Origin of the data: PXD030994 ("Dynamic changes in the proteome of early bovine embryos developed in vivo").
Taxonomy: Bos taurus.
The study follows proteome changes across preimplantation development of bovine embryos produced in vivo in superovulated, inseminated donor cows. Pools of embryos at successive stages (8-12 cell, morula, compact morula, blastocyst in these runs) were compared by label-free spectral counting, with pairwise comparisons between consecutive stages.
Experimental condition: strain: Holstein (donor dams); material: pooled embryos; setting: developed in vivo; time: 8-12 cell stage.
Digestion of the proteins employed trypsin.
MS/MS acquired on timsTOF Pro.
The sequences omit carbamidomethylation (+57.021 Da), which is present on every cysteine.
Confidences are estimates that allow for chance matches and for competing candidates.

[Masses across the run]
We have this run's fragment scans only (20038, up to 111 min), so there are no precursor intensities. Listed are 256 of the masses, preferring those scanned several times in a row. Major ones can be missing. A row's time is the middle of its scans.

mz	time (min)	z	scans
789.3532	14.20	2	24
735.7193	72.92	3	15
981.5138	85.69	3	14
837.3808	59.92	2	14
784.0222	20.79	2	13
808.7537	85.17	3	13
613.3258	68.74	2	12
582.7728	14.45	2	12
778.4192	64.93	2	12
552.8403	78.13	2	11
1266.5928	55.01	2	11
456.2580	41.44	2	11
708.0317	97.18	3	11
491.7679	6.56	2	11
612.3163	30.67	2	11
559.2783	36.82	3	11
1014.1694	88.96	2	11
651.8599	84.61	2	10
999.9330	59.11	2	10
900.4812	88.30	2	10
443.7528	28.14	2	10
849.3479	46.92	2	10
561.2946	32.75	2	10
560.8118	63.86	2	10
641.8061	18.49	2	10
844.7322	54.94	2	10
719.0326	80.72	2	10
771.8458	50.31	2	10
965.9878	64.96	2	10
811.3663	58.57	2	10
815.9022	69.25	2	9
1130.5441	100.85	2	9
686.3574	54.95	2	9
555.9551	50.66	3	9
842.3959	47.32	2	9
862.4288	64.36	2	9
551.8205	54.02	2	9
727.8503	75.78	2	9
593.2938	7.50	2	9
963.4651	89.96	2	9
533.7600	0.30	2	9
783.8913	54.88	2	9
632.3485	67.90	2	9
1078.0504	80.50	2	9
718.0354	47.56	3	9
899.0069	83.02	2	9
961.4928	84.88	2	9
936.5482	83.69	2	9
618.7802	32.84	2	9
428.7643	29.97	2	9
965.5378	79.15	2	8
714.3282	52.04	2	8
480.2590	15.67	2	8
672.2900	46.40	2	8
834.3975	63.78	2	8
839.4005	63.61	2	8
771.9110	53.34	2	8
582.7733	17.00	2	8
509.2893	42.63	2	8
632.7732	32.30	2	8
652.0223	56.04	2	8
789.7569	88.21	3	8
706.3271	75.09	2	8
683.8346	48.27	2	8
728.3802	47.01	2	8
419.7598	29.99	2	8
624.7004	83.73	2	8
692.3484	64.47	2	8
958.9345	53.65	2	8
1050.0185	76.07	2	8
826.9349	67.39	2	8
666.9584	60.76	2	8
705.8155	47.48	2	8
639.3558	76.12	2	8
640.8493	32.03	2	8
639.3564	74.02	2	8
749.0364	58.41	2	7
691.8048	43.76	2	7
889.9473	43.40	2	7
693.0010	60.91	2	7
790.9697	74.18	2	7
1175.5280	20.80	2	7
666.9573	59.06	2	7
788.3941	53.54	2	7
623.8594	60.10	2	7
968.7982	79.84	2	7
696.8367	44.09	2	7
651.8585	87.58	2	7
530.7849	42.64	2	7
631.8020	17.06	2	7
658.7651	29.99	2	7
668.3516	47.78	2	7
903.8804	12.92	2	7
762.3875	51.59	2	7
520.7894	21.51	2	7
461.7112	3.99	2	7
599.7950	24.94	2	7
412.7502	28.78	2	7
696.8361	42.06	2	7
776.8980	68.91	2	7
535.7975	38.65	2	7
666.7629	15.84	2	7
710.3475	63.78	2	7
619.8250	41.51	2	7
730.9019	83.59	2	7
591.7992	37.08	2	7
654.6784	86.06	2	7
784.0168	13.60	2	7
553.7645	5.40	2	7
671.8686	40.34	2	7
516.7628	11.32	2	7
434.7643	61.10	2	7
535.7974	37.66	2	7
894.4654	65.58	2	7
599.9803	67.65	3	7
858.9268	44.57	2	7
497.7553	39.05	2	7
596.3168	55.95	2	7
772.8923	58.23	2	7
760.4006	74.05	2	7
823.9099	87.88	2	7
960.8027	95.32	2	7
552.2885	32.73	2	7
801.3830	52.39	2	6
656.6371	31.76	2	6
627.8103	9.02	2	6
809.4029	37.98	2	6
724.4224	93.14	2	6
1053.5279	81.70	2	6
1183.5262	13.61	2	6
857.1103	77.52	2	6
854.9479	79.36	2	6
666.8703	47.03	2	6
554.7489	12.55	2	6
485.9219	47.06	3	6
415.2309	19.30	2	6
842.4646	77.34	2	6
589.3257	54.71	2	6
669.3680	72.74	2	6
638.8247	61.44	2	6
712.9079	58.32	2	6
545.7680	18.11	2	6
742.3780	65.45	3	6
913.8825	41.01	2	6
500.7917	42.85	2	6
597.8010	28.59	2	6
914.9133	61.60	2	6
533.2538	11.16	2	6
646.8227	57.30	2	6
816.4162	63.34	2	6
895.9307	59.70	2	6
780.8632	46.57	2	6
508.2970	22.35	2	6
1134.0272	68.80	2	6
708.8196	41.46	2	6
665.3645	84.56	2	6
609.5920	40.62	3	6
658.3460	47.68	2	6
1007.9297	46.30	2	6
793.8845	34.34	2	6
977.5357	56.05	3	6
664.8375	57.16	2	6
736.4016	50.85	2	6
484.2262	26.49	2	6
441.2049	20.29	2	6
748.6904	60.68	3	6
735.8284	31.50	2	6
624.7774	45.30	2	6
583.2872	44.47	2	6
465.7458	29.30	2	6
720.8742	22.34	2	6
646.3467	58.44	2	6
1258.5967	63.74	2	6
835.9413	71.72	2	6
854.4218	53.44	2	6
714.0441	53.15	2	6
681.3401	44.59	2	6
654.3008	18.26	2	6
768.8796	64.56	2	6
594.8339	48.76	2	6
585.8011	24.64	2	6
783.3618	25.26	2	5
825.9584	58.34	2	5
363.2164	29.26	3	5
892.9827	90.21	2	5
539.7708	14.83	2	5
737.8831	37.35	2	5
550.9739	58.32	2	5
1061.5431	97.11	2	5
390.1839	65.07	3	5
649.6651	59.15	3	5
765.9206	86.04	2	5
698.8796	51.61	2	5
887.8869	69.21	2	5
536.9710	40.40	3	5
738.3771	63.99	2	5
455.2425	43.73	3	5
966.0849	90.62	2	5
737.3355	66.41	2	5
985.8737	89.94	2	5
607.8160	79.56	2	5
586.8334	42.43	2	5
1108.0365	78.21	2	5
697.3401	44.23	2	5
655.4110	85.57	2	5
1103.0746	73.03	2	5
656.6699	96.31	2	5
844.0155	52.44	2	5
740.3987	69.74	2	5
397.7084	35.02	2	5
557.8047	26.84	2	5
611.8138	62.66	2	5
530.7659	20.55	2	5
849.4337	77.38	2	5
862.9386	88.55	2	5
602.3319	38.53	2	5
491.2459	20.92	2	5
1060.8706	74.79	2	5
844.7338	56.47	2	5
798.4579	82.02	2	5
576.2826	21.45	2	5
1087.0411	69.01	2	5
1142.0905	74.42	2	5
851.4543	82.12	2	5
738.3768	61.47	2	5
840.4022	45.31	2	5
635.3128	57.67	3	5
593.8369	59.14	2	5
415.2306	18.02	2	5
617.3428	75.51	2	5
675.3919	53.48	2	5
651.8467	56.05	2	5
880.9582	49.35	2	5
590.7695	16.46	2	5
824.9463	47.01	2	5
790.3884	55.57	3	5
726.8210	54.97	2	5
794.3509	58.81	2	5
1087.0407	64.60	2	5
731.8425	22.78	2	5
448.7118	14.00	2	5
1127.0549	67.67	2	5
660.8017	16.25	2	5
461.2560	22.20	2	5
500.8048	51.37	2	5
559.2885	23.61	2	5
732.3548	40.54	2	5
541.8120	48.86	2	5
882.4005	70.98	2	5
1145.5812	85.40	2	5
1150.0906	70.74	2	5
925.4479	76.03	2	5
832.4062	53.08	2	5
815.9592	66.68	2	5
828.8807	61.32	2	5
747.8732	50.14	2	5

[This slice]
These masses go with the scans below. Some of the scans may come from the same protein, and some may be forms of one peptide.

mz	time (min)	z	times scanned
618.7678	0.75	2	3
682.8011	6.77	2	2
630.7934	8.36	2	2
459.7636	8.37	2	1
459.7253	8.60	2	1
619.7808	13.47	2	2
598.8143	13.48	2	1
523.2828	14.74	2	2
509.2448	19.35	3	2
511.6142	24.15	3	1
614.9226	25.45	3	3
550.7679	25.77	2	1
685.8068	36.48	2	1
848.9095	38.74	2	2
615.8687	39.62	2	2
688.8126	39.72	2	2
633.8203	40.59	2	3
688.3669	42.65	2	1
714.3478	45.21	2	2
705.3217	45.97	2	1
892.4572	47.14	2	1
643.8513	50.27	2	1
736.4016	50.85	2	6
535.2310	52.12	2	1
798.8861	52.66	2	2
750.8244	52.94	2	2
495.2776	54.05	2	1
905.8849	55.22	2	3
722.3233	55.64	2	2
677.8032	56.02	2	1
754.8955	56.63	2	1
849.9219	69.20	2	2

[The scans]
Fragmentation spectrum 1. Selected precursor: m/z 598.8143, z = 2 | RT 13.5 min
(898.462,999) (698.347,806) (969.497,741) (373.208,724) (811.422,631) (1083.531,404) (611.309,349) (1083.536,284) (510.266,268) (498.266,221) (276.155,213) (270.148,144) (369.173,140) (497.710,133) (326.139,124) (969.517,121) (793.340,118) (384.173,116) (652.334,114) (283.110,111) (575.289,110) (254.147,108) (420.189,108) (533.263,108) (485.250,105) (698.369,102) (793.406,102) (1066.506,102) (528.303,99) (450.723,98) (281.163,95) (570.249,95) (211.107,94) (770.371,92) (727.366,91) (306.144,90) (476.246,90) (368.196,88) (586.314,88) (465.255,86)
Proposed sequence: LNASLSTHPEK
Probability correct: 99%
Fragment annotation: 211.107 -> b2-NH3 | 276.155 -> y2 | 281.163 -> b3-H2O | 368.196 -> b4-H2O | 369.173 -> b4-NH3 | 373.208 -> y3 | 476.246 -> y9-H2O²⁺ | 485.250 -> y9²⁺ | 510.266 -> y4 | 533.263 -> y10-H2O²⁺ | 586.314 -> b6 | 611.309 -> y5 | 698.347 -> y6 | 793.406 -> y7-H2O | 811.422 -> y7 | 898.462 -> y8 | 969.497 -> y9 | 1066.506 -> y10-NH3 | 1083.536 -> y10

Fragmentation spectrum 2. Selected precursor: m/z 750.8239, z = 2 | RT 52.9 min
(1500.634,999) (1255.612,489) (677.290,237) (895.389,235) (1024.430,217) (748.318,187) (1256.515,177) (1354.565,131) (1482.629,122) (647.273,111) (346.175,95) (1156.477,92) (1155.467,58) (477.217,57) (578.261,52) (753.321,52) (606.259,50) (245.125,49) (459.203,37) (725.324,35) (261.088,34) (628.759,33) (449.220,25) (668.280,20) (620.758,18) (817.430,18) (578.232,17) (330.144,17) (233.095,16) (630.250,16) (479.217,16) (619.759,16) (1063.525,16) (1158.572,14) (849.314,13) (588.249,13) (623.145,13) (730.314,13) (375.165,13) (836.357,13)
Proposed sequence: FPTMEFTENNDR
Probability correct: 99%
Fragment annotation: 233.095 -> internal TM | 245.125 -> b2 | 261.088 -> internal ME | 330.144 -> internal PTM | 346.175 -> b3 | 449.220 -> a4 | 459.203 -> b4-H2O | 477.217 -> b4 | 578.232 -> y9²⁺ | 578.261 -> a5 | 588.249 -> b5-H2O | 606.259 -> b5 | 619.759 -> y10-H2O²⁺ | 628.759 -> y10²⁺ | 630.250 -> y5-NH3 | 647.273 -> y5 | 668.280 -> y11-H2O²⁺ | 677.290 -> y11²⁺ | 730.314 -> y6-H2O | 748.318 -> y6 | 753.321 -> b6 | 836.357 -> b7-H2O | 895.389 -> y7 | 1024.430 -> y8 | 1155.467 -> y9 | 1256.515 -> y10 | 1500.634 -> prec

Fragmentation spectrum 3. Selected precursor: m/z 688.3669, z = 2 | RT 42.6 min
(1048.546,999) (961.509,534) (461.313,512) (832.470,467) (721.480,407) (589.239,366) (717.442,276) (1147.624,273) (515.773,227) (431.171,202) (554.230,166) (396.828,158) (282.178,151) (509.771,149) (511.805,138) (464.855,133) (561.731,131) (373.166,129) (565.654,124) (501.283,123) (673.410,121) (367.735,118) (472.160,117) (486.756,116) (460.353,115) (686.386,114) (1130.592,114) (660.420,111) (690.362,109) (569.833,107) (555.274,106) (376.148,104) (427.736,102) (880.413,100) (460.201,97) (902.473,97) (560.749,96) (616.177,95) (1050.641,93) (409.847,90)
Proposed sequence: EVVSEDGTVVTIK
Probability correct: 99%
Fragment annotation: 373.166 -> internal DGTV | 431.171 -> internal VSED | 515.773 -> y10-H2O²⁺ | 660.420 -> y6 | 717.442 -> y7 | 832.470 -> y8 | 961.509 -> y9 | 1048.546 -> y10 | 1130.592 -> y11-NH3

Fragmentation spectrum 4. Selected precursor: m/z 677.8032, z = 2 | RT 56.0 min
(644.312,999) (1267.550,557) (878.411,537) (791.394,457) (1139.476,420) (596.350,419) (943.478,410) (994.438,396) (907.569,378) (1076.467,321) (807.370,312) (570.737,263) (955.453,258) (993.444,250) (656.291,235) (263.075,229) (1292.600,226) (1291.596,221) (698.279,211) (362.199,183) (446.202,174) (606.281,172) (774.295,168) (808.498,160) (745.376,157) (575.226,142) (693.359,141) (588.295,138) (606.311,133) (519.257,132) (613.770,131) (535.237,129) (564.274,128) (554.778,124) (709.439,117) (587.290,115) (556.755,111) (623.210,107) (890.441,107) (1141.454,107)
Proposed sequence: TLM[Oxidation]DSFGPEWR
Probability correct: 99%
Fragment annotation: 570.737 -> y9²⁺ | 587.290 -> y4 | 644.312 -> y5 | 791.394 -> y6 | 878.411 -> y7 | 993.444 -> y8 | 994.438 -> b9 | 1076.467 -> y9-CH4SO

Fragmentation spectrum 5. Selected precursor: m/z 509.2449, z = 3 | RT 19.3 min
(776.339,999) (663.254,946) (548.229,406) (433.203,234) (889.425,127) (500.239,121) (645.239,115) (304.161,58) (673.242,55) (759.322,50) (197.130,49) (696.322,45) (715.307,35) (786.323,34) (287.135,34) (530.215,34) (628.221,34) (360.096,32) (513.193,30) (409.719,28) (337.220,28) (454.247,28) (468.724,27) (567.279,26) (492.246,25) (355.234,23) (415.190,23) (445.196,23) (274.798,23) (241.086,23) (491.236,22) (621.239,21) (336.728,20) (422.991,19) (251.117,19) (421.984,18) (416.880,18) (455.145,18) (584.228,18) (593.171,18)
Proposed sequence: none found

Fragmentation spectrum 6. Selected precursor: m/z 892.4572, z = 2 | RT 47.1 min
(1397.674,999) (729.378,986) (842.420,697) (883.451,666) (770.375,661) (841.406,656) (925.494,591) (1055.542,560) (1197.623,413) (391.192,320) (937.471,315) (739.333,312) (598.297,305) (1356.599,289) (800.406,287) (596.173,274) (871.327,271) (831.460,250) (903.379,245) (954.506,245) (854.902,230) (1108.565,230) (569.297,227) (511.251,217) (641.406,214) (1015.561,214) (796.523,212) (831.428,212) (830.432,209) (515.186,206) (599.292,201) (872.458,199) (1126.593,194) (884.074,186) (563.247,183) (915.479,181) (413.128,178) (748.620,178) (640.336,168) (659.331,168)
Proposed sequence: VLSSAEAATIAATPDGGPR
Probability correct: 90%
Fragment annotation: 569.297 -> b6-H2O | 598.297 -> y6 | 640.336 -> b7-H2O | 729.378 -> b8 | 770.375 -> y8 | 830.432 -> b9 | 831.428 -> b9 13C | 841.406 -> y9 | 883.451 -> prec-H2O²⁺ | 925.494 -> b10-H2O | 937.471 -> y10-NH3 | 954.506 -> y10 | 1055.542 -> y11 | 1108.565 -> y12-H2O | 1126.593 -> y12 | 1197.623 -> y13

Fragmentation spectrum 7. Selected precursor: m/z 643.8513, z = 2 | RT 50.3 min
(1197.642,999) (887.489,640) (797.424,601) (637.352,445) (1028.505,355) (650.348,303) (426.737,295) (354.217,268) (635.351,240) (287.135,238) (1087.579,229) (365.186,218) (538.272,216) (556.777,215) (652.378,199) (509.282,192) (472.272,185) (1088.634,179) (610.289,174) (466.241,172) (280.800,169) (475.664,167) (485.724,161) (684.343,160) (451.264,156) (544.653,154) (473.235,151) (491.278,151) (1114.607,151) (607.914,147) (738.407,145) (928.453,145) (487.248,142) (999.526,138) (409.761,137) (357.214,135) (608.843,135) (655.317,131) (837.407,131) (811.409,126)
Proposed sequence: AQSLHLFETLK
Probability correct: 85%
Fragment annotation: 287.135 -> b3 | 451.264 -> internal SLHL | 466.241 -> internal QSLH | 472.272 -> y4-H2O | 635.351 -> prec-NH3²⁺ | 637.352 -> y5 | 797.424 -> b7 | 887.489 -> y7 | 1197.642 -> y10-H2O

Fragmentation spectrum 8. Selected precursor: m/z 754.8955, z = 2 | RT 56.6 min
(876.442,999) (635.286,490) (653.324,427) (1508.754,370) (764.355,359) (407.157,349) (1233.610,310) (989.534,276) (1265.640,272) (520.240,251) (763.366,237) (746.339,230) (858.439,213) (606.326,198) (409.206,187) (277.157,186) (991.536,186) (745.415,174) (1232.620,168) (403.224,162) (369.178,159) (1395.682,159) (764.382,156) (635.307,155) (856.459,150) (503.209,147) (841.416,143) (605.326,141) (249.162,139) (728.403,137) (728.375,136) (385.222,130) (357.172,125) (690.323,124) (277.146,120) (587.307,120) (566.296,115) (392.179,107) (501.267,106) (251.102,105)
Proposed sequence: LYDQLLQS[Dehydrated]YQQK
Probability correct: 75%
Fragment annotation: 249.162 -> a2 | 277.157 -> b2 | 357.172 -> internal DQL | 392.179 -> b3 | 403.224 -> y3 | 503.209 -> b4-NH3 | 520.240 -> b4 | 566.296 -> y4 | 635.307 -> y5 | 728.403 -> b6-H2O | 746.339 -> y6-NH3 | 763.366 -> y6 | 856.459 -> b7-H2O | 858.439 -> y7-H2O | 876.442 -> y7 | 989.534 -> y8 | 1232.620 -> y10 | 1395.682 -> y11

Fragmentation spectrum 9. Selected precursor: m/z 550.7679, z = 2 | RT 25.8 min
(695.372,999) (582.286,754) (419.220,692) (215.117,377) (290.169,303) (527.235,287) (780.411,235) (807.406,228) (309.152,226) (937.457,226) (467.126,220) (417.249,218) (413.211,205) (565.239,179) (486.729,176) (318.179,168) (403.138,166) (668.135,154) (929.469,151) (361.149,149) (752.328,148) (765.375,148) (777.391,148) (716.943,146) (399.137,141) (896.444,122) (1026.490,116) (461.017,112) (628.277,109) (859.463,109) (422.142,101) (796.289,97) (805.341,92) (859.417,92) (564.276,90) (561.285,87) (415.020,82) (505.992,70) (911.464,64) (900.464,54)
Proposed sequence: GNSFLYTNGK
Probability correct: 99%
Fragment annotation: 318.179 -> y3 | 413.211 -> y7-NH3²⁺ | 419.220 -> y4 | 564.276 -> y5-H2O | 582.286 -> y5 | 695.372 -> y6 | 911.464 -> y8-H2O | 929.469 -> y8 | 1026.490 -> y9-NH3

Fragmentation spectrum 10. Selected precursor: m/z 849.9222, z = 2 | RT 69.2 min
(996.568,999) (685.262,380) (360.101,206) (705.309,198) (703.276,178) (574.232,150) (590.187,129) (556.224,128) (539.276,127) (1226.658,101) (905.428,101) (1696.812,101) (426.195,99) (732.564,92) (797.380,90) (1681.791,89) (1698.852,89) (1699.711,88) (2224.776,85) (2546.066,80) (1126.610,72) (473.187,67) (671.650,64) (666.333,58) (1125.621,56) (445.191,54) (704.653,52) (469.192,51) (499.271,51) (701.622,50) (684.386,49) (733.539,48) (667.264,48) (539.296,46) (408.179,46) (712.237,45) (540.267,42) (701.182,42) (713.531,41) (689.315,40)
Proposed sequence: DEDITEPPSILAAAEK
Probability correct: 90%
Fragment annotation: 360.101 -> b3 | 445.191 -> a4 | 473.187 -> b4 | 556.224 -> b5-H2O | 574.232 -> b5 | 685.262 -> b6-H2O | 703.276 -> b6 | 996.568 -> y10 | 1125.621 -> y11 | 1226.658 -> y12

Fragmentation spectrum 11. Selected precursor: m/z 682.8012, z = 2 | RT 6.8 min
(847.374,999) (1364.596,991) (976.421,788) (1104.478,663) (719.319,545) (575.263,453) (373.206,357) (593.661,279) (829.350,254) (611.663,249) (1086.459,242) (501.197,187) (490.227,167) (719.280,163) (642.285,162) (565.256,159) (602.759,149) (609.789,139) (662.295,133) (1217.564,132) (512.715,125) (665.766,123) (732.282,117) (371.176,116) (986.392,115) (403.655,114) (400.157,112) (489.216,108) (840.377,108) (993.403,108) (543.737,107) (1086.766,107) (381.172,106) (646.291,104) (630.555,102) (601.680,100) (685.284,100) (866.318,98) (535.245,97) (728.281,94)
Proposed sequence: M[Oxidation]LQEQGSSDPEK
Probability correct: 99%
Fragment annotation: 371.176 -> b3-H2O | 373.206 -> y3 | 501.197 -> b4-NH3 | 543.737 -> y10-H2O²⁺ | 575.263 -> y5 | 646.291 -> b5 | 662.295 -> y6 | 685.284 -> b6-H2O | 719.319 -> y7 | 847.374 -> y8 | 976.421 -> y9 | 1086.459 -> y10-H2O | 1104.478 -> y10 | 1217.564 -> y11 | 1364.596 -> prec

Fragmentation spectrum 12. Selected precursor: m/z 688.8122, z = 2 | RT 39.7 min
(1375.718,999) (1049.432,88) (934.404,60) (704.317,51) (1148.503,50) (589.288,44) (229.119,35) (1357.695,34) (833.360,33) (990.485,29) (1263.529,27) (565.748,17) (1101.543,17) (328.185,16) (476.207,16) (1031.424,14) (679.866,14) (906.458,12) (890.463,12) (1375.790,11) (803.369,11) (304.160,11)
Proposed sequence: IDVDTEDIGDER
Probability correct: 99%
Fragment annotation: 229.119 -> b2 | 304.160 -> y2 | 328.185 -> b3 | 476.207 -> y4 | 565.748 -> y10-H2O²⁺ | 589.288 -> y5 | 704.317 -> y6 | 833.360 -> y7 | 934.404 -> y8 | 1031.424 -> y9-H2O | 1049.432 -> y9 | 1148.503 -> y10 | 1263.529 -> y11

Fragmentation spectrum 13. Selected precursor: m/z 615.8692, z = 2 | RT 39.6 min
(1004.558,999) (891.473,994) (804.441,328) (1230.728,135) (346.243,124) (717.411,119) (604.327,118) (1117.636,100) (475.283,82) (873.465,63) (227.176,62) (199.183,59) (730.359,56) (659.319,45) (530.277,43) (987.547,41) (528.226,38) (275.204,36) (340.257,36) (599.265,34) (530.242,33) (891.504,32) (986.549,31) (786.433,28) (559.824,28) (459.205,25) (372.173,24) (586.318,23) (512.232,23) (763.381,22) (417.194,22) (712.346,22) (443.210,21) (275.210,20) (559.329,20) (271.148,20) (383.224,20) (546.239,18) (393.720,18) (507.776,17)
Proposed sequence: LLLSSLEEAKK
Probability correct: 99%
Fragment annotation: 227.176 -> b2 | 275.204 -> y2 | 340.257 -> b3 | 346.243 -> y3 | 372.173 -> internal LEE | 393.720 -> y7-H2O²⁺ | 417.194 -> internal SSLE | 443.210 -> internal LEEA | 459.205 -> internal SLEE | 475.283 -> y4 | 559.329 -> y10²⁺ | 586.318 -> y5-H2O | 604.327 -> y5 | 717.411 -> y6 | 786.433 -> y7-H2O | 804.441 -> y7 | 873.465 -> y8-H2O | 891.473 -> y8 | 986.549 -> y9-H2O | 1004.558 -> y9 | 1117.636 -> y10 | 1230.728 -> prec

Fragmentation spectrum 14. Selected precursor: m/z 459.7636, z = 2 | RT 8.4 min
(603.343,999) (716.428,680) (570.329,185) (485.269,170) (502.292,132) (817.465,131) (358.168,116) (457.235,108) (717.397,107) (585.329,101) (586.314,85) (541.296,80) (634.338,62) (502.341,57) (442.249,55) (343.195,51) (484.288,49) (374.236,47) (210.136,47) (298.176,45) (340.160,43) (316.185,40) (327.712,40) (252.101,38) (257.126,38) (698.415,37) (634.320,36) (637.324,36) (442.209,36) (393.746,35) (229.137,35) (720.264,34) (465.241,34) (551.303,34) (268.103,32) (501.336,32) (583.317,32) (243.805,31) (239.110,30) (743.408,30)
Proposed sequence: TTITQQVK
Probability correct: 99%
Fragment annotation: 298.176 -> b3-H2O | 316.185 -> b3 | 340.160 -> internal TQQ-H2O | 343.195 -> internal ITQ | 358.168 -> internal TQQ | 374.236 -> y3 | 457.235 -> internal TQQV | 484.288 -> y4-H2O | 485.269 -> y4-NH3 | 502.292 -> y4 | 585.329 -> y5-H2O | 586.314 -> y5-NH3 | 603.343 -> y5 | 698.415 -> y6-H2O | 716.428 -> y6 | 817.465 -> y7

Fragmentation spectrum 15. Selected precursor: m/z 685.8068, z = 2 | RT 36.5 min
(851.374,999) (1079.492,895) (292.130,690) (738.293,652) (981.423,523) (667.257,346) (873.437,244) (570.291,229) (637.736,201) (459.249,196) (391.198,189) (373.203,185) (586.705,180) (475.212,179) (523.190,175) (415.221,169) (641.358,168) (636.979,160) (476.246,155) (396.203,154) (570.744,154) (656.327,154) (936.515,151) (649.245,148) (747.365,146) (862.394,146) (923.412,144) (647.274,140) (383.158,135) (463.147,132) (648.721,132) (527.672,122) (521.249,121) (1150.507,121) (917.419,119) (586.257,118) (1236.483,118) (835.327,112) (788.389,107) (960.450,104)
Proposed sequence: GYAVELAEDM[Oxidation]EK
Probability correct: 99%
Fragment annotation: 292.130 -> b3 | 391.198 -> b4 | 463.147 -> internal AEDM[Oxidation] | 649.245 -> y5-H2O | 667.257 -> y5 | 738.293 -> y6 | 851.374 -> y7 | 1079.492 -> y9 | 1150.507 -> y10

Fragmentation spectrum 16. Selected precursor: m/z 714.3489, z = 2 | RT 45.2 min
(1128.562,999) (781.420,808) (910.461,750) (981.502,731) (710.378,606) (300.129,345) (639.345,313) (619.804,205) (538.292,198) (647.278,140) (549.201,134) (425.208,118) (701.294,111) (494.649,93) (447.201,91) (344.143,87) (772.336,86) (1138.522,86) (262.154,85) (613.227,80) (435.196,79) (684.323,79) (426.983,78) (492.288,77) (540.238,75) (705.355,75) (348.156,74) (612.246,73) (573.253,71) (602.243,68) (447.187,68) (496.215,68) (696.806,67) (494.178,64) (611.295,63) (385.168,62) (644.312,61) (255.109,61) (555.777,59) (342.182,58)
Proposed sequence: NGQFAEAATLYSR
Probability correct: 99%
Fragment annotation: 262.154 -> y2 | 300.129 -> b3 | 348.156 -> internal FAE | 425.208 -> y3 | 447.201 -> b4 | 538.292 -> y4 | 555.777 -> y10-H2O²⁺ | 619.804 -> y11-H2O²⁺ | 639.345 -> y5 | 647.278 -> b6 | 701.294 -> b7-NH3 | 705.355 -> prec-H2O²⁺ | 710.378 -> y6 | 772.336 -> b8-NH3 | 781.420 -> y7 | 910.461 -> y8 | 981.502 -> y9 | 1128.562 -> y10

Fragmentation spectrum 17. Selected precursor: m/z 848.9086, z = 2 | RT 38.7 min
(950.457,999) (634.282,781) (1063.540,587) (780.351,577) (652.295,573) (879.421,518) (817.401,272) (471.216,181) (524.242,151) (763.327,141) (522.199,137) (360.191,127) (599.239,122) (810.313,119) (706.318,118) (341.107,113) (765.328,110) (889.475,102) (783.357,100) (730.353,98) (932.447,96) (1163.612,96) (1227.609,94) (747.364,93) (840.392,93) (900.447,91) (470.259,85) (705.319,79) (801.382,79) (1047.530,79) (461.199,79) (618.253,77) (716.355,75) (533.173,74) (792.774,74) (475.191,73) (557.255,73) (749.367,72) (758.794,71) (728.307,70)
Proposed sequence: INDQYIAVQGAEM[Oxidation]TK
Probability correct: 99%
Fragment annotation: 471.216 -> b4 | 634.282 -> b5 | 652.295 -> y6 | 716.355 -> y7-CH4SO | 747.364 -> b6 | 763.327 -> y7-NH3 | 780.351 -> y7 | 783.357 -> y14-H2O²⁺ | 801.382 -> b7-NH3 | 840.392 -> prec-NH3²⁺ | 879.421 -> y8 | 900.447 -> b8-NH3 | 932.447 -> y9-H2O | 950.457 -> y9 | 1063.540 -> y10

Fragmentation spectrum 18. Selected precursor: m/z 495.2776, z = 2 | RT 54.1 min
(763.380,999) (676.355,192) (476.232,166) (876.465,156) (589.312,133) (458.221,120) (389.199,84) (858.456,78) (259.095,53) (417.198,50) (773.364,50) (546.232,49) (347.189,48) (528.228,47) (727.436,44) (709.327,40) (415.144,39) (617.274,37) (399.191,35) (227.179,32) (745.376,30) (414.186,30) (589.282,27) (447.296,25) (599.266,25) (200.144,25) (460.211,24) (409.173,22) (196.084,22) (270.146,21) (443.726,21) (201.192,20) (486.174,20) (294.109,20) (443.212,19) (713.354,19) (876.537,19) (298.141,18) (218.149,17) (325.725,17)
Against scan 13, the neutral mass is about 241.18 Da lighter. The peaks in common include scan 13's b2. Moved by the same mass: scan 13's y6 to 476.232 (y4 here), y9 to 763.380 (y7 here), y10 to 876.465 (y8 here).
Proposed sequence: LLSSLEEAK
Probability correct: 99%
Fragment annotation: 218.149 -> y2 | 227.179 -> b2 | 347.189 -> y3 | 417.198 -> internal SSLE | 443.212 -> internal LEEA | 458.221 -> y4-H2O | 476.232 -> y4 | 589.312 -> y5 | 676.355 -> y6 | 745.376 -> y7-H2O | 763.380 -> y7 | 858.456 -> y8-H2O | 876.465 -> y8

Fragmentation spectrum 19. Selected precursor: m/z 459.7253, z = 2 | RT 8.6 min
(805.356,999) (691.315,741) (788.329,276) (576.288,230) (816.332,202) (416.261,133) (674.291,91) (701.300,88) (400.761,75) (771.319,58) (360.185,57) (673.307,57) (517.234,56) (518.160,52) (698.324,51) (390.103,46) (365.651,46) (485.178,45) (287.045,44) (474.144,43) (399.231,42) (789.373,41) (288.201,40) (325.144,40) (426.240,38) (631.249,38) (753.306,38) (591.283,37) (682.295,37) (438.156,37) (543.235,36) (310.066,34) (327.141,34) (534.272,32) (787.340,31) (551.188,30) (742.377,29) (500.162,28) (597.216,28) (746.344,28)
Proposed sequence: LNDCQIR
Probability correct: 99%
Fragment annotation: 288.201 -> y2 | 325.144 -> b3-H2O | 390.103 -> internal NDC | 399.231 -> y3-NH3 | 416.261 -> y3 | 485.178 -> b4-H2O | 518.160 -> internal NDCQ | 576.288 -> y4 | 631.249 -> b5 | 673.307 -> y5-H2O | 674.291 -> y5-NH3 | 691.315 -> y5 | 787.340 -> y6-H2O | 788.329 -> y6-NH3 | 805.356 -> y6

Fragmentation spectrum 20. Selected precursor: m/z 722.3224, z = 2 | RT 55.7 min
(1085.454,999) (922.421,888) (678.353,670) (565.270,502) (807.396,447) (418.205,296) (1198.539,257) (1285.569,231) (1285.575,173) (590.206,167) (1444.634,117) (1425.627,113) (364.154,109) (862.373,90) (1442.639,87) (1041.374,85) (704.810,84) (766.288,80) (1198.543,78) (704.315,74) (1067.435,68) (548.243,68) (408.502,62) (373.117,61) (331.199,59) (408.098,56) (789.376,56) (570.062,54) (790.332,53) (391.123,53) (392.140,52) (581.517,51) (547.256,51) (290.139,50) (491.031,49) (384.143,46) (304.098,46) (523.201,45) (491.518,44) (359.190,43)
Proposed sequence: ASSIM[Dioxidation]DELFQDR
Probability correct: 90%
Fragment annotation: 359.190 -> b4 | 364.154 -> internal SIM[Dioxidation] | 418.205 -> y3 | 547.256 -> y4-H2O | 548.243 -> y4-NH3 | 565.270 -> y4 | 678.353 -> y5 | 766.288 -> b7 | 807.396 -> y6 | 922.421 -> y7 | 1067.435 -> y8-H2O | 1085.454 -> y8 | 1198.543 -> y9 | 1285.575 -> y10

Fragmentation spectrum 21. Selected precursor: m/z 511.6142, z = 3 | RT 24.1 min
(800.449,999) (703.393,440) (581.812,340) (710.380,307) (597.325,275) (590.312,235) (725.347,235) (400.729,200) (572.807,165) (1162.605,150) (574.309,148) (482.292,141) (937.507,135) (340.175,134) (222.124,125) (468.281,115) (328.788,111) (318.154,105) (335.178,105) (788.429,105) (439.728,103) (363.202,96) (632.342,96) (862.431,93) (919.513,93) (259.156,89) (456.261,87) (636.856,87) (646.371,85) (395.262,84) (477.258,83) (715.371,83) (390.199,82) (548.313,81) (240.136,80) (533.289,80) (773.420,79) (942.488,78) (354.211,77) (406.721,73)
Proposed sequence: IEKPGAHPLSLADGK
Probability correct: 99%
Fragment annotation: 354.211 -> internal KPGA | 390.199 -> y4 | 400.729 -> y8²⁺ | 406.721 -> b8-H2O²⁺ | 468.281 -> b4 | 533.289 -> y11²⁺ | 572.807 -> y12-H2O²⁺ | 581.812 -> y12²⁺ | 590.312 -> y6 | 597.325 -> internal PLSLAD | 636.856 -> y13-H2O²⁺ | 703.393 -> y7 | 710.380 -> y14²⁺ | 800.449 -> y8 | 937.507 -> y9

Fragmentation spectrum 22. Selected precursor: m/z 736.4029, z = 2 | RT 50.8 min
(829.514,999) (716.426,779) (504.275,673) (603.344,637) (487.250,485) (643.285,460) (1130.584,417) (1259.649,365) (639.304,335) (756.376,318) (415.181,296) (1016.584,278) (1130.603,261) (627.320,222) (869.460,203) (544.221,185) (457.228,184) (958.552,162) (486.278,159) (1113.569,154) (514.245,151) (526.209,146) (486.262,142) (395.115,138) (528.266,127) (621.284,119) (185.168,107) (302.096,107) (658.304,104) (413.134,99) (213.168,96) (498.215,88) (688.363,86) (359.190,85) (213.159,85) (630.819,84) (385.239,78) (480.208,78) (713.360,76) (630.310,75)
Proposed sequence: VLEDGELLVQQTK
Probability correct: 99%
Fragment annotation: 213.159 -> b2 | 302.096 -> internal EDG | 359.190 -> y3-NH3 | 415.181 -> internal LEDG | 457.228 -> b4 | 486.262 -> y4-H2O | 487.250 -> y4-NH3 | 504.275 -> y4 | 514.245 -> b5 | 603.344 -> y5 | 643.285 -> b6 | 716.426 -> y6 | 756.376 -> b7 | 829.514 -> y7 | 869.460 -> b8 | 958.552 -> y8 | 1113.569 -> y10-NH3 | 1130.603 -> y10 | 1259.649 -> y11

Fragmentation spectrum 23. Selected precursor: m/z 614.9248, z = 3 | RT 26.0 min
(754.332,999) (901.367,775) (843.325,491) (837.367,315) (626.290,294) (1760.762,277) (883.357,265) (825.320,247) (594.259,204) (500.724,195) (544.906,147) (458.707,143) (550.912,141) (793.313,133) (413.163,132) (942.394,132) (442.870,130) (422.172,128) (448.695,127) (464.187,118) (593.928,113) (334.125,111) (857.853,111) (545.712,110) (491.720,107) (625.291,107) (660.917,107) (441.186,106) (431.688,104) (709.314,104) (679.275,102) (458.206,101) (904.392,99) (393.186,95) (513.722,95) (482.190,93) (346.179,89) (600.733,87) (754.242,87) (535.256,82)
Proposed sequence: EQSHVM[Oxidation]DVM[Oxidation]EDSFTR
Probability correct: 90%
Fragment annotation: 413.163 -> b7-H2O²⁺ | 464.187 -> b4-H2O | 491.720 -> y8-H2O²⁺ | 500.724 -> y8²⁺ | 600.733 -> b10-H2O²⁺ | 625.291 -> y5 | 754.332 -> y6 | 825.320 -> b7-H2O | 837.367 -> y7-CH4SO | 843.325 -> b7 | 883.357 -> y7-H2O | 901.367 -> y7 | 942.394 -> b8

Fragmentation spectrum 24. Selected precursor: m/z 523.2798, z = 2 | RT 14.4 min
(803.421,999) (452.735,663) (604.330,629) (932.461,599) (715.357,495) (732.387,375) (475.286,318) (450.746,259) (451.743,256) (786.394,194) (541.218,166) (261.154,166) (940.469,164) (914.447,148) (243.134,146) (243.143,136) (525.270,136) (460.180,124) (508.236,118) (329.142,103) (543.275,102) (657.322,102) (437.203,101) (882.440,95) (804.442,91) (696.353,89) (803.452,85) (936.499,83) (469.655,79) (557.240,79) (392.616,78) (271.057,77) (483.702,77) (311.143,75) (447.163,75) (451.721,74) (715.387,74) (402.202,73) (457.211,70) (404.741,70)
Proposed sequence: LEAQETLNK
Probability correct: 99%
Fragment annotation: 243.134 -> b2 | 243.143 -> y2-H2O | 261.154 -> y2 | 329.142 -> internal EAQ | 475.286 -> y4 | 604.330 -> y5 | 715.357 -> y6-NH3 | 732.387 -> y6 | 786.394 -> y7-NH3 | 803.421 -> y7 | 914.447 -> y8-H2O | 932.461 -> y8

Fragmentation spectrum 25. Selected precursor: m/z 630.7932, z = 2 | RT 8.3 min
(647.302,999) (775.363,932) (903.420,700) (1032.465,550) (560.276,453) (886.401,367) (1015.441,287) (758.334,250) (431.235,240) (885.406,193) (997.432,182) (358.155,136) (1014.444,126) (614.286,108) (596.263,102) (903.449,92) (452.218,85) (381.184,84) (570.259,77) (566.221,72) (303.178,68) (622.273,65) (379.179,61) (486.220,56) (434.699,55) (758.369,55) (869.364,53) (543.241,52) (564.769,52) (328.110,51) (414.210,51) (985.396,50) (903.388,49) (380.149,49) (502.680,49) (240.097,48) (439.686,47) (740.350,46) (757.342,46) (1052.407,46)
Proposed sequence: DLEQQSEQQR
Probability correct: 99%
Fragment annotation: 303.178 -> y2 | 358.155 -> b3 | 379.179 -> y6-H2O²⁺ | 414.210 -> y3-NH3 | 431.235 -> y3 | 452.218 -> y7²⁺ | 486.220 -> b4 | 543.241 -> y4-NH3 | 560.276 -> y4 | 564.769 -> y9-NH3²⁺ | 596.263 -> b5-H2O | 614.286 -> b5 | 622.273 -> prec-NH3²⁺ | 647.302 -> y5 | 757.342 -> y6-H2O | 758.334 -> y6-NH3 | 775.363 -> y6 | 885.406 -> y7-H2O | 886.401 -> y7-NH3 | 903.420 -> y7 | 1014.444 -> y8-H2O | 1015.441 -> y8-NH3 | 1032.465 -> y8

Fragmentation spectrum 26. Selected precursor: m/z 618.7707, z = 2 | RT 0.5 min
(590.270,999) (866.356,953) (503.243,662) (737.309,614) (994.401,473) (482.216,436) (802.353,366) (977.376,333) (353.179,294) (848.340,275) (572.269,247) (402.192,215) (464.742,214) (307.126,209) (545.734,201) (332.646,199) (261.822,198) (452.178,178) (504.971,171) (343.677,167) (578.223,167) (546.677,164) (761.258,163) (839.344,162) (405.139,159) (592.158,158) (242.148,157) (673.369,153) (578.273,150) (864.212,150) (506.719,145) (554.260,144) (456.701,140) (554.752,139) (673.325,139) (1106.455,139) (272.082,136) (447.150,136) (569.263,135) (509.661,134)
Proposed sequence: ELQEM[Oxidation]STE[Dehydrated]GSK
Probability correct: 35%
Close rivals: ELQEM[Oxidation]STEGS[Dehydrated]K (30%); ELQEM[Oxidation]ST[Dehydrated]EGSK (25%)
The doubt is over which residue is modified.
Fragment annotation for the leading candidate: 242.148 -> internal LQ | 353.179 -> b3-H2O | 402.192 -> y4 | 405.139 -> internal QEM[Oxidation] | 447.150 -> internal M[Oxidation]STE[Dehydrated] | 482.216 -> b4-H2O | 503.243 -> y5 | 545.734 -> y10-NH3²⁺ | 554.260 -> y10²⁺ | 572.269 -> y6-H2O | 590.270 -> y6 | 737.309 -> y7 | 802.353 -> y8-CH4SO | 848.340 -> y8-H2O | 866.356 -> y8 | 977.376 -> y9-NH3 | 994.401 -> y9

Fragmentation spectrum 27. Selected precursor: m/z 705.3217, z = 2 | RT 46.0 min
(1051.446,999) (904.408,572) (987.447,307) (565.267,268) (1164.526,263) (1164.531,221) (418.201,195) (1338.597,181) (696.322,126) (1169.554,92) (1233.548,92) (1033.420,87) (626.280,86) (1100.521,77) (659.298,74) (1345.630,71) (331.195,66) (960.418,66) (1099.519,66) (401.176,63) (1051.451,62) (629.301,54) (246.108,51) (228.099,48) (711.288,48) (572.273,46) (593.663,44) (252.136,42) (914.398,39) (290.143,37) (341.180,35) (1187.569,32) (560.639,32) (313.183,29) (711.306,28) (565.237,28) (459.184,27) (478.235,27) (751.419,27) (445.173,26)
Against scan 20, this peptide measures about 34.00 Da lighter. Recurring here: scan 20's y3 and y4. Shifted by that mass: that scan's y8 to 1051.451, y9 to 1164.531.
Proposed sequence: ASSIM[Oxidation]D[Dehydrated]ELFQDR
Probability correct: 65%
Close rivals: ASSIM[Oxidation]DE[Dehydrated]LFQDR (25%)
The doubt is over which residue is modified.
Fragment annotation for the leading candidate: 228.099 -> b3-H2O | 246.108 -> b3 | 290.143 -> y2 | 341.180 -> b4-H2O | 401.176 -> y3-NH3 | 418.201 -> y3 | 445.173 -> internal SIM[Oxidation]D[Dehydrated] | 565.267 -> y4 | 626.280 -> y10²⁺ | 696.322 -> prec-H2O²⁺ | 904.408 -> y7 | 987.447 -> y8-CH4SO | 1033.420 -> y8-H2O | 1051.451 -> y8 | 1100.521 -> y9-CH4SO | 1164.531 -> y9 | 1233.548 -> y10-H2O | 1338.597 -> y11

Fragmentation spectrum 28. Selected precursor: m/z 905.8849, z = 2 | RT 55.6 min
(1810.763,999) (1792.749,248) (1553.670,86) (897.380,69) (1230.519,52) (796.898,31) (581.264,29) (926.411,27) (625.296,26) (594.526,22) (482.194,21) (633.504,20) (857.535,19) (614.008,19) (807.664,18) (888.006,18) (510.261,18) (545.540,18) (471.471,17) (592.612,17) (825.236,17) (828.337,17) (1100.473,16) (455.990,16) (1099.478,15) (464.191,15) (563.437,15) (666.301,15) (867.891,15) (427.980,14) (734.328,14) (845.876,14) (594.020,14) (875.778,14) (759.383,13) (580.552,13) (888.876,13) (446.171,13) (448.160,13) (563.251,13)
Proposed sequence: EQSHVMDVMEDSFTR
Probability correct: 99%
Fragment annotation: 464.191 -> b4-H2O | 482.194 -> b4 | 510.261 -> y4 | 563.251 -> b5-H2O | 581.264 -> b5 | 625.296 -> y5 | 897.380 -> prec-NH3²⁺ | 926.411 -> b8 | 1099.478 -> y9 | 1100.473 -> y9 13C | 1230.519 -> y10 | 1553.670 -> y13

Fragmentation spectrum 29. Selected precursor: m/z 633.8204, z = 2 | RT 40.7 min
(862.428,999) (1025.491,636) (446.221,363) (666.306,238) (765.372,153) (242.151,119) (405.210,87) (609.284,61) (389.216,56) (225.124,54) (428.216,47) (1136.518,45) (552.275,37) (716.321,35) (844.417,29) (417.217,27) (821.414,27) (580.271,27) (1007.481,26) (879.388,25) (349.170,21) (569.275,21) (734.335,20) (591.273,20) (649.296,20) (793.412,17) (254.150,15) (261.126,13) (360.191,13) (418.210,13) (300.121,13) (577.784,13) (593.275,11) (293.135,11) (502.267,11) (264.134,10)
Proposed sequence: LQYPVGYPSDK
Probability correct: 99%
Fragment annotation: 225.124 -> b2-NH3 | 242.151 -> b2 | 254.150 -> internal PVG | 349.170 -> y3 | 360.191 -> internal YPV | 405.210 -> b3 | 428.216 -> y4-H2O | 446.221 -> y4 | 502.267 -> b4 | 591.273 -> y5-H2O | 609.284 -> y5 | 666.306 -> y6 | 765.372 -> y7 | 821.414 -> b7 | 844.417 -> y8-H2O | 862.428 -> y8 | 1007.481 -> y9-H2O | 1025.491 -> y9 | 1136.518 -> y10-NH3

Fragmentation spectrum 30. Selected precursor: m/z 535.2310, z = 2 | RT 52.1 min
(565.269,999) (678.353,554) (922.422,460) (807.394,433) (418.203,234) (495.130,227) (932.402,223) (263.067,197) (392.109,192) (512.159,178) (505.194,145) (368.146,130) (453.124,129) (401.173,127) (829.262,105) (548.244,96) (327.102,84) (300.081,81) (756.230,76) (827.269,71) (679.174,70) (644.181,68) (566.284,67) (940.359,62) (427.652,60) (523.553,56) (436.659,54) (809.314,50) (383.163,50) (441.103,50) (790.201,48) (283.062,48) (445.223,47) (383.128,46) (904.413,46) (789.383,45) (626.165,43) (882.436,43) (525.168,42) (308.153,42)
Against scan 20, this peptide measures about 374.18 Da lighter. Recurring here: that scan's y3, y4, y5, y6 and y7. Moved by the same mass: scan 20's b7 to 392.109 (b3 here).
Proposed sequence: M[Oxidation]DELFQDR
Probability correct: 99%
Fragment annotation: 263.067 -> b2 | 392.109 -> b3 | 401.173 -> y3-NH3 | 418.203 -> y3 | 505.194 -> b4 | 548.244 -> y4-NH3 | 565.269 -> y4 | 678.353 -> y5 | 789.383 -> y6-H2O | 807.394 -> y6 | 904.413 -> y7-H2O | 922.422 -> y7

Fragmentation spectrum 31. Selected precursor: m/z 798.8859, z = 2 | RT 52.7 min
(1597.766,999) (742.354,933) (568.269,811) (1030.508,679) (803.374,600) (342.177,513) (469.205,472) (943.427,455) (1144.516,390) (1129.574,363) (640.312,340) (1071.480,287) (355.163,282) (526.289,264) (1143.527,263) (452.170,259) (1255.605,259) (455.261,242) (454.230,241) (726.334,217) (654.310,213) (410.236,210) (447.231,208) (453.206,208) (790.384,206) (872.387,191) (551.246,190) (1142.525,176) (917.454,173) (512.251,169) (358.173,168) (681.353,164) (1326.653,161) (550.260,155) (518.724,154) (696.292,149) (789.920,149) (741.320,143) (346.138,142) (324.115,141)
Proposed sequence: AAQALAQAFYDGSAGR
Probability correct: 90%
Fragment annotation: 342.177 -> b4 | 447.231 -> y5 | 455.261 -> b5 | 790.384 -> prec-NH3²⁺ | 872.387 -> y8 | 943.427 -> y9 | 1071.480 -> y10 | 1142.525 -> y11 | 1255.605 -> y12 | 1326.653 -> y13

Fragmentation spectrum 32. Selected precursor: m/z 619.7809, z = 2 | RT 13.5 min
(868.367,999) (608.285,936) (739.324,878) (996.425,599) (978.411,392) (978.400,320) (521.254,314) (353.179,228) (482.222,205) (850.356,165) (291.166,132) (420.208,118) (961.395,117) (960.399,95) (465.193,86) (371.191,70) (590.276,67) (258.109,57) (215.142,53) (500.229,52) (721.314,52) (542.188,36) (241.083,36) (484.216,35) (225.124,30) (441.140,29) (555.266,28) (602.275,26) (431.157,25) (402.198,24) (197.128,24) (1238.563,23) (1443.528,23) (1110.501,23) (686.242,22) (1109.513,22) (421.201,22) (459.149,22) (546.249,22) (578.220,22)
Proposed sequence: ELQEMSTEGSK
Probability correct: 99%
Fragment annotation: 215.142 -> a2 | 225.124 -> b2-H2O | 258.109 -> internal QE | 291.166 -> y3 | 353.179 -> b3-H2O | 371.191 -> b3 | 402.198 -> y4-H2O | 420.208 -> y4 | 482.222 -> b4-H2O | 500.229 -> b4 | 521.254 -> y5 | 546.249 -> y10-H2O²⁺ | 555.266 -> y10²⁺ | 590.276 -> y6-H2O | 608.285 -> y6 | 721.314 -> y7-H2O | 739.324 -> y7 | 850.356 -> y8-H2O | 868.367 -> y8 | 978.411 -> y9-H2O | 996.425 -> y9 | 1109.513 -> y10

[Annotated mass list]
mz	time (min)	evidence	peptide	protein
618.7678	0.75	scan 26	ELQEM[Oxidation]STE[Dehydrated]GSK (site uncertain)	CLU
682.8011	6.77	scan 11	M[Oxidation]LQEQGSSDPEK	TOMM34
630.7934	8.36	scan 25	DLEQQSEQQR	PFDN6
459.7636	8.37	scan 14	TTITQQVK	NSF
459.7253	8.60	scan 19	LNDCQIR	UHRF2
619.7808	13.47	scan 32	ELQEMSTEGSK	CLU
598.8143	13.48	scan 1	LNASLSTHPEK	KLHDC4
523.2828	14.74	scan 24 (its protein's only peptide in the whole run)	LEAQETLNK	GOLIM4 (rests on one peptide)
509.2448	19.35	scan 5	unknown	-
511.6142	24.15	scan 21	IEKPGAHPLSLADGK	UHRF2
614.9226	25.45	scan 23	EQSHVM[Oxidation]DVM[Oxidation]EDSFTR	CLU
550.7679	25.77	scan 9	GNSFLYTNGK	WDR1
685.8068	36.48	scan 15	GYAVELAEDM[Oxidation]EK	TDRKH
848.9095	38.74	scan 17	INDQYIAVQGAEM[Oxidation]TK	TMEM168
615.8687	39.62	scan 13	LLLSSLEEAKK	CLU
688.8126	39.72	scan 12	IDVDTEDIGDER	TDRKH
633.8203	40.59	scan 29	LQYPVGYPSDK	UHRF2
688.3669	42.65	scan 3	EVVSEDGTVVTIK	KLHDC4
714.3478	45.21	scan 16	NGQFAEAATLYSR	TOMM34
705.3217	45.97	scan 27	ASSIM[Oxidation]D[Dehydrated]ELFQDR (site uncertain)	CLU
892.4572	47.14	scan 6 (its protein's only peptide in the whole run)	VLSSAEAATIAATPDGGPR	NAA30 (rests on one peptide)
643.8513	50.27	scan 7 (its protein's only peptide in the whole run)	AQSLHLFETLK	NBAS (rests on one peptide)
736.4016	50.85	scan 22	VLEDGELLVQQTK	NSF
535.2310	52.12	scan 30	M[Oxidation]DELFQDR	CLU
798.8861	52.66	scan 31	AAQALAQAFYDGSAGR	KLHDC4
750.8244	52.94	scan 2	FPTMEFTENNDR	CLU
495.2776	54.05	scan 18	LLSSLEEAK	CLU
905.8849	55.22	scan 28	EQSHVMDVMEDSFTR	CLU
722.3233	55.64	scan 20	ASSIM[Dioxidation]DELFQDR	CLU
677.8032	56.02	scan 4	TLM[Oxidation]DSFGPEWR	TOMM34
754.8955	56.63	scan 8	LYDQLLQS[Dehydrated]YQQK (uncertain)	CLU, if the peptide is right
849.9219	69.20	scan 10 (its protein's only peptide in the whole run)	DEDITEPPSILAAAEK	GSTK1 (rests on one peptide)

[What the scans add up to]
- Scans 1, 3 and 31: 3 peptides of Kelch domain containing 4 (KLHDC4, A0A3Q1MDQ6). These scans cover residues 126-136, 448-460 and 629-644 of its 656 residues.
- Scans 2, 13, 18, 20, 23, 26, 27, 28, 30 and 32: 7 peptides of Clusterin (CLU, P17697). These scans cover residues 24-34, 63-73, 162-188 and 263-274 of its 439 residues. Scan 8 may belong here too.
- Scans 4, 11 and 16: 3 peptides of Translocase of outer mitochondrial membrane 34 (TOMM34, A0ABI0NLH2). These scans cover residues 22-34, 38-49 and 131-141 of its 324 residues.
- Scans 12 and 15: 2 peptides of Tudor and KH domain-containing protein (TDRKH, A0AAA9SM86). These scans cover residues 86-97 and 507-518 of its 577 residues.
- Scans 14 and 22: 2 peptides of Vesicle-fusing ATPase (NSF, A0A3Q1MR04). These scans cover residues 517-529 and 692-699 of its 752 residues.
- Scans 19, 21 and 29: 3 peptides of E3 ubiquitin-protein ligase UHRF (UHRF2, F1MFX7). These scans cover residues 295-301, 309-323 and 636-646 of its 802 residues.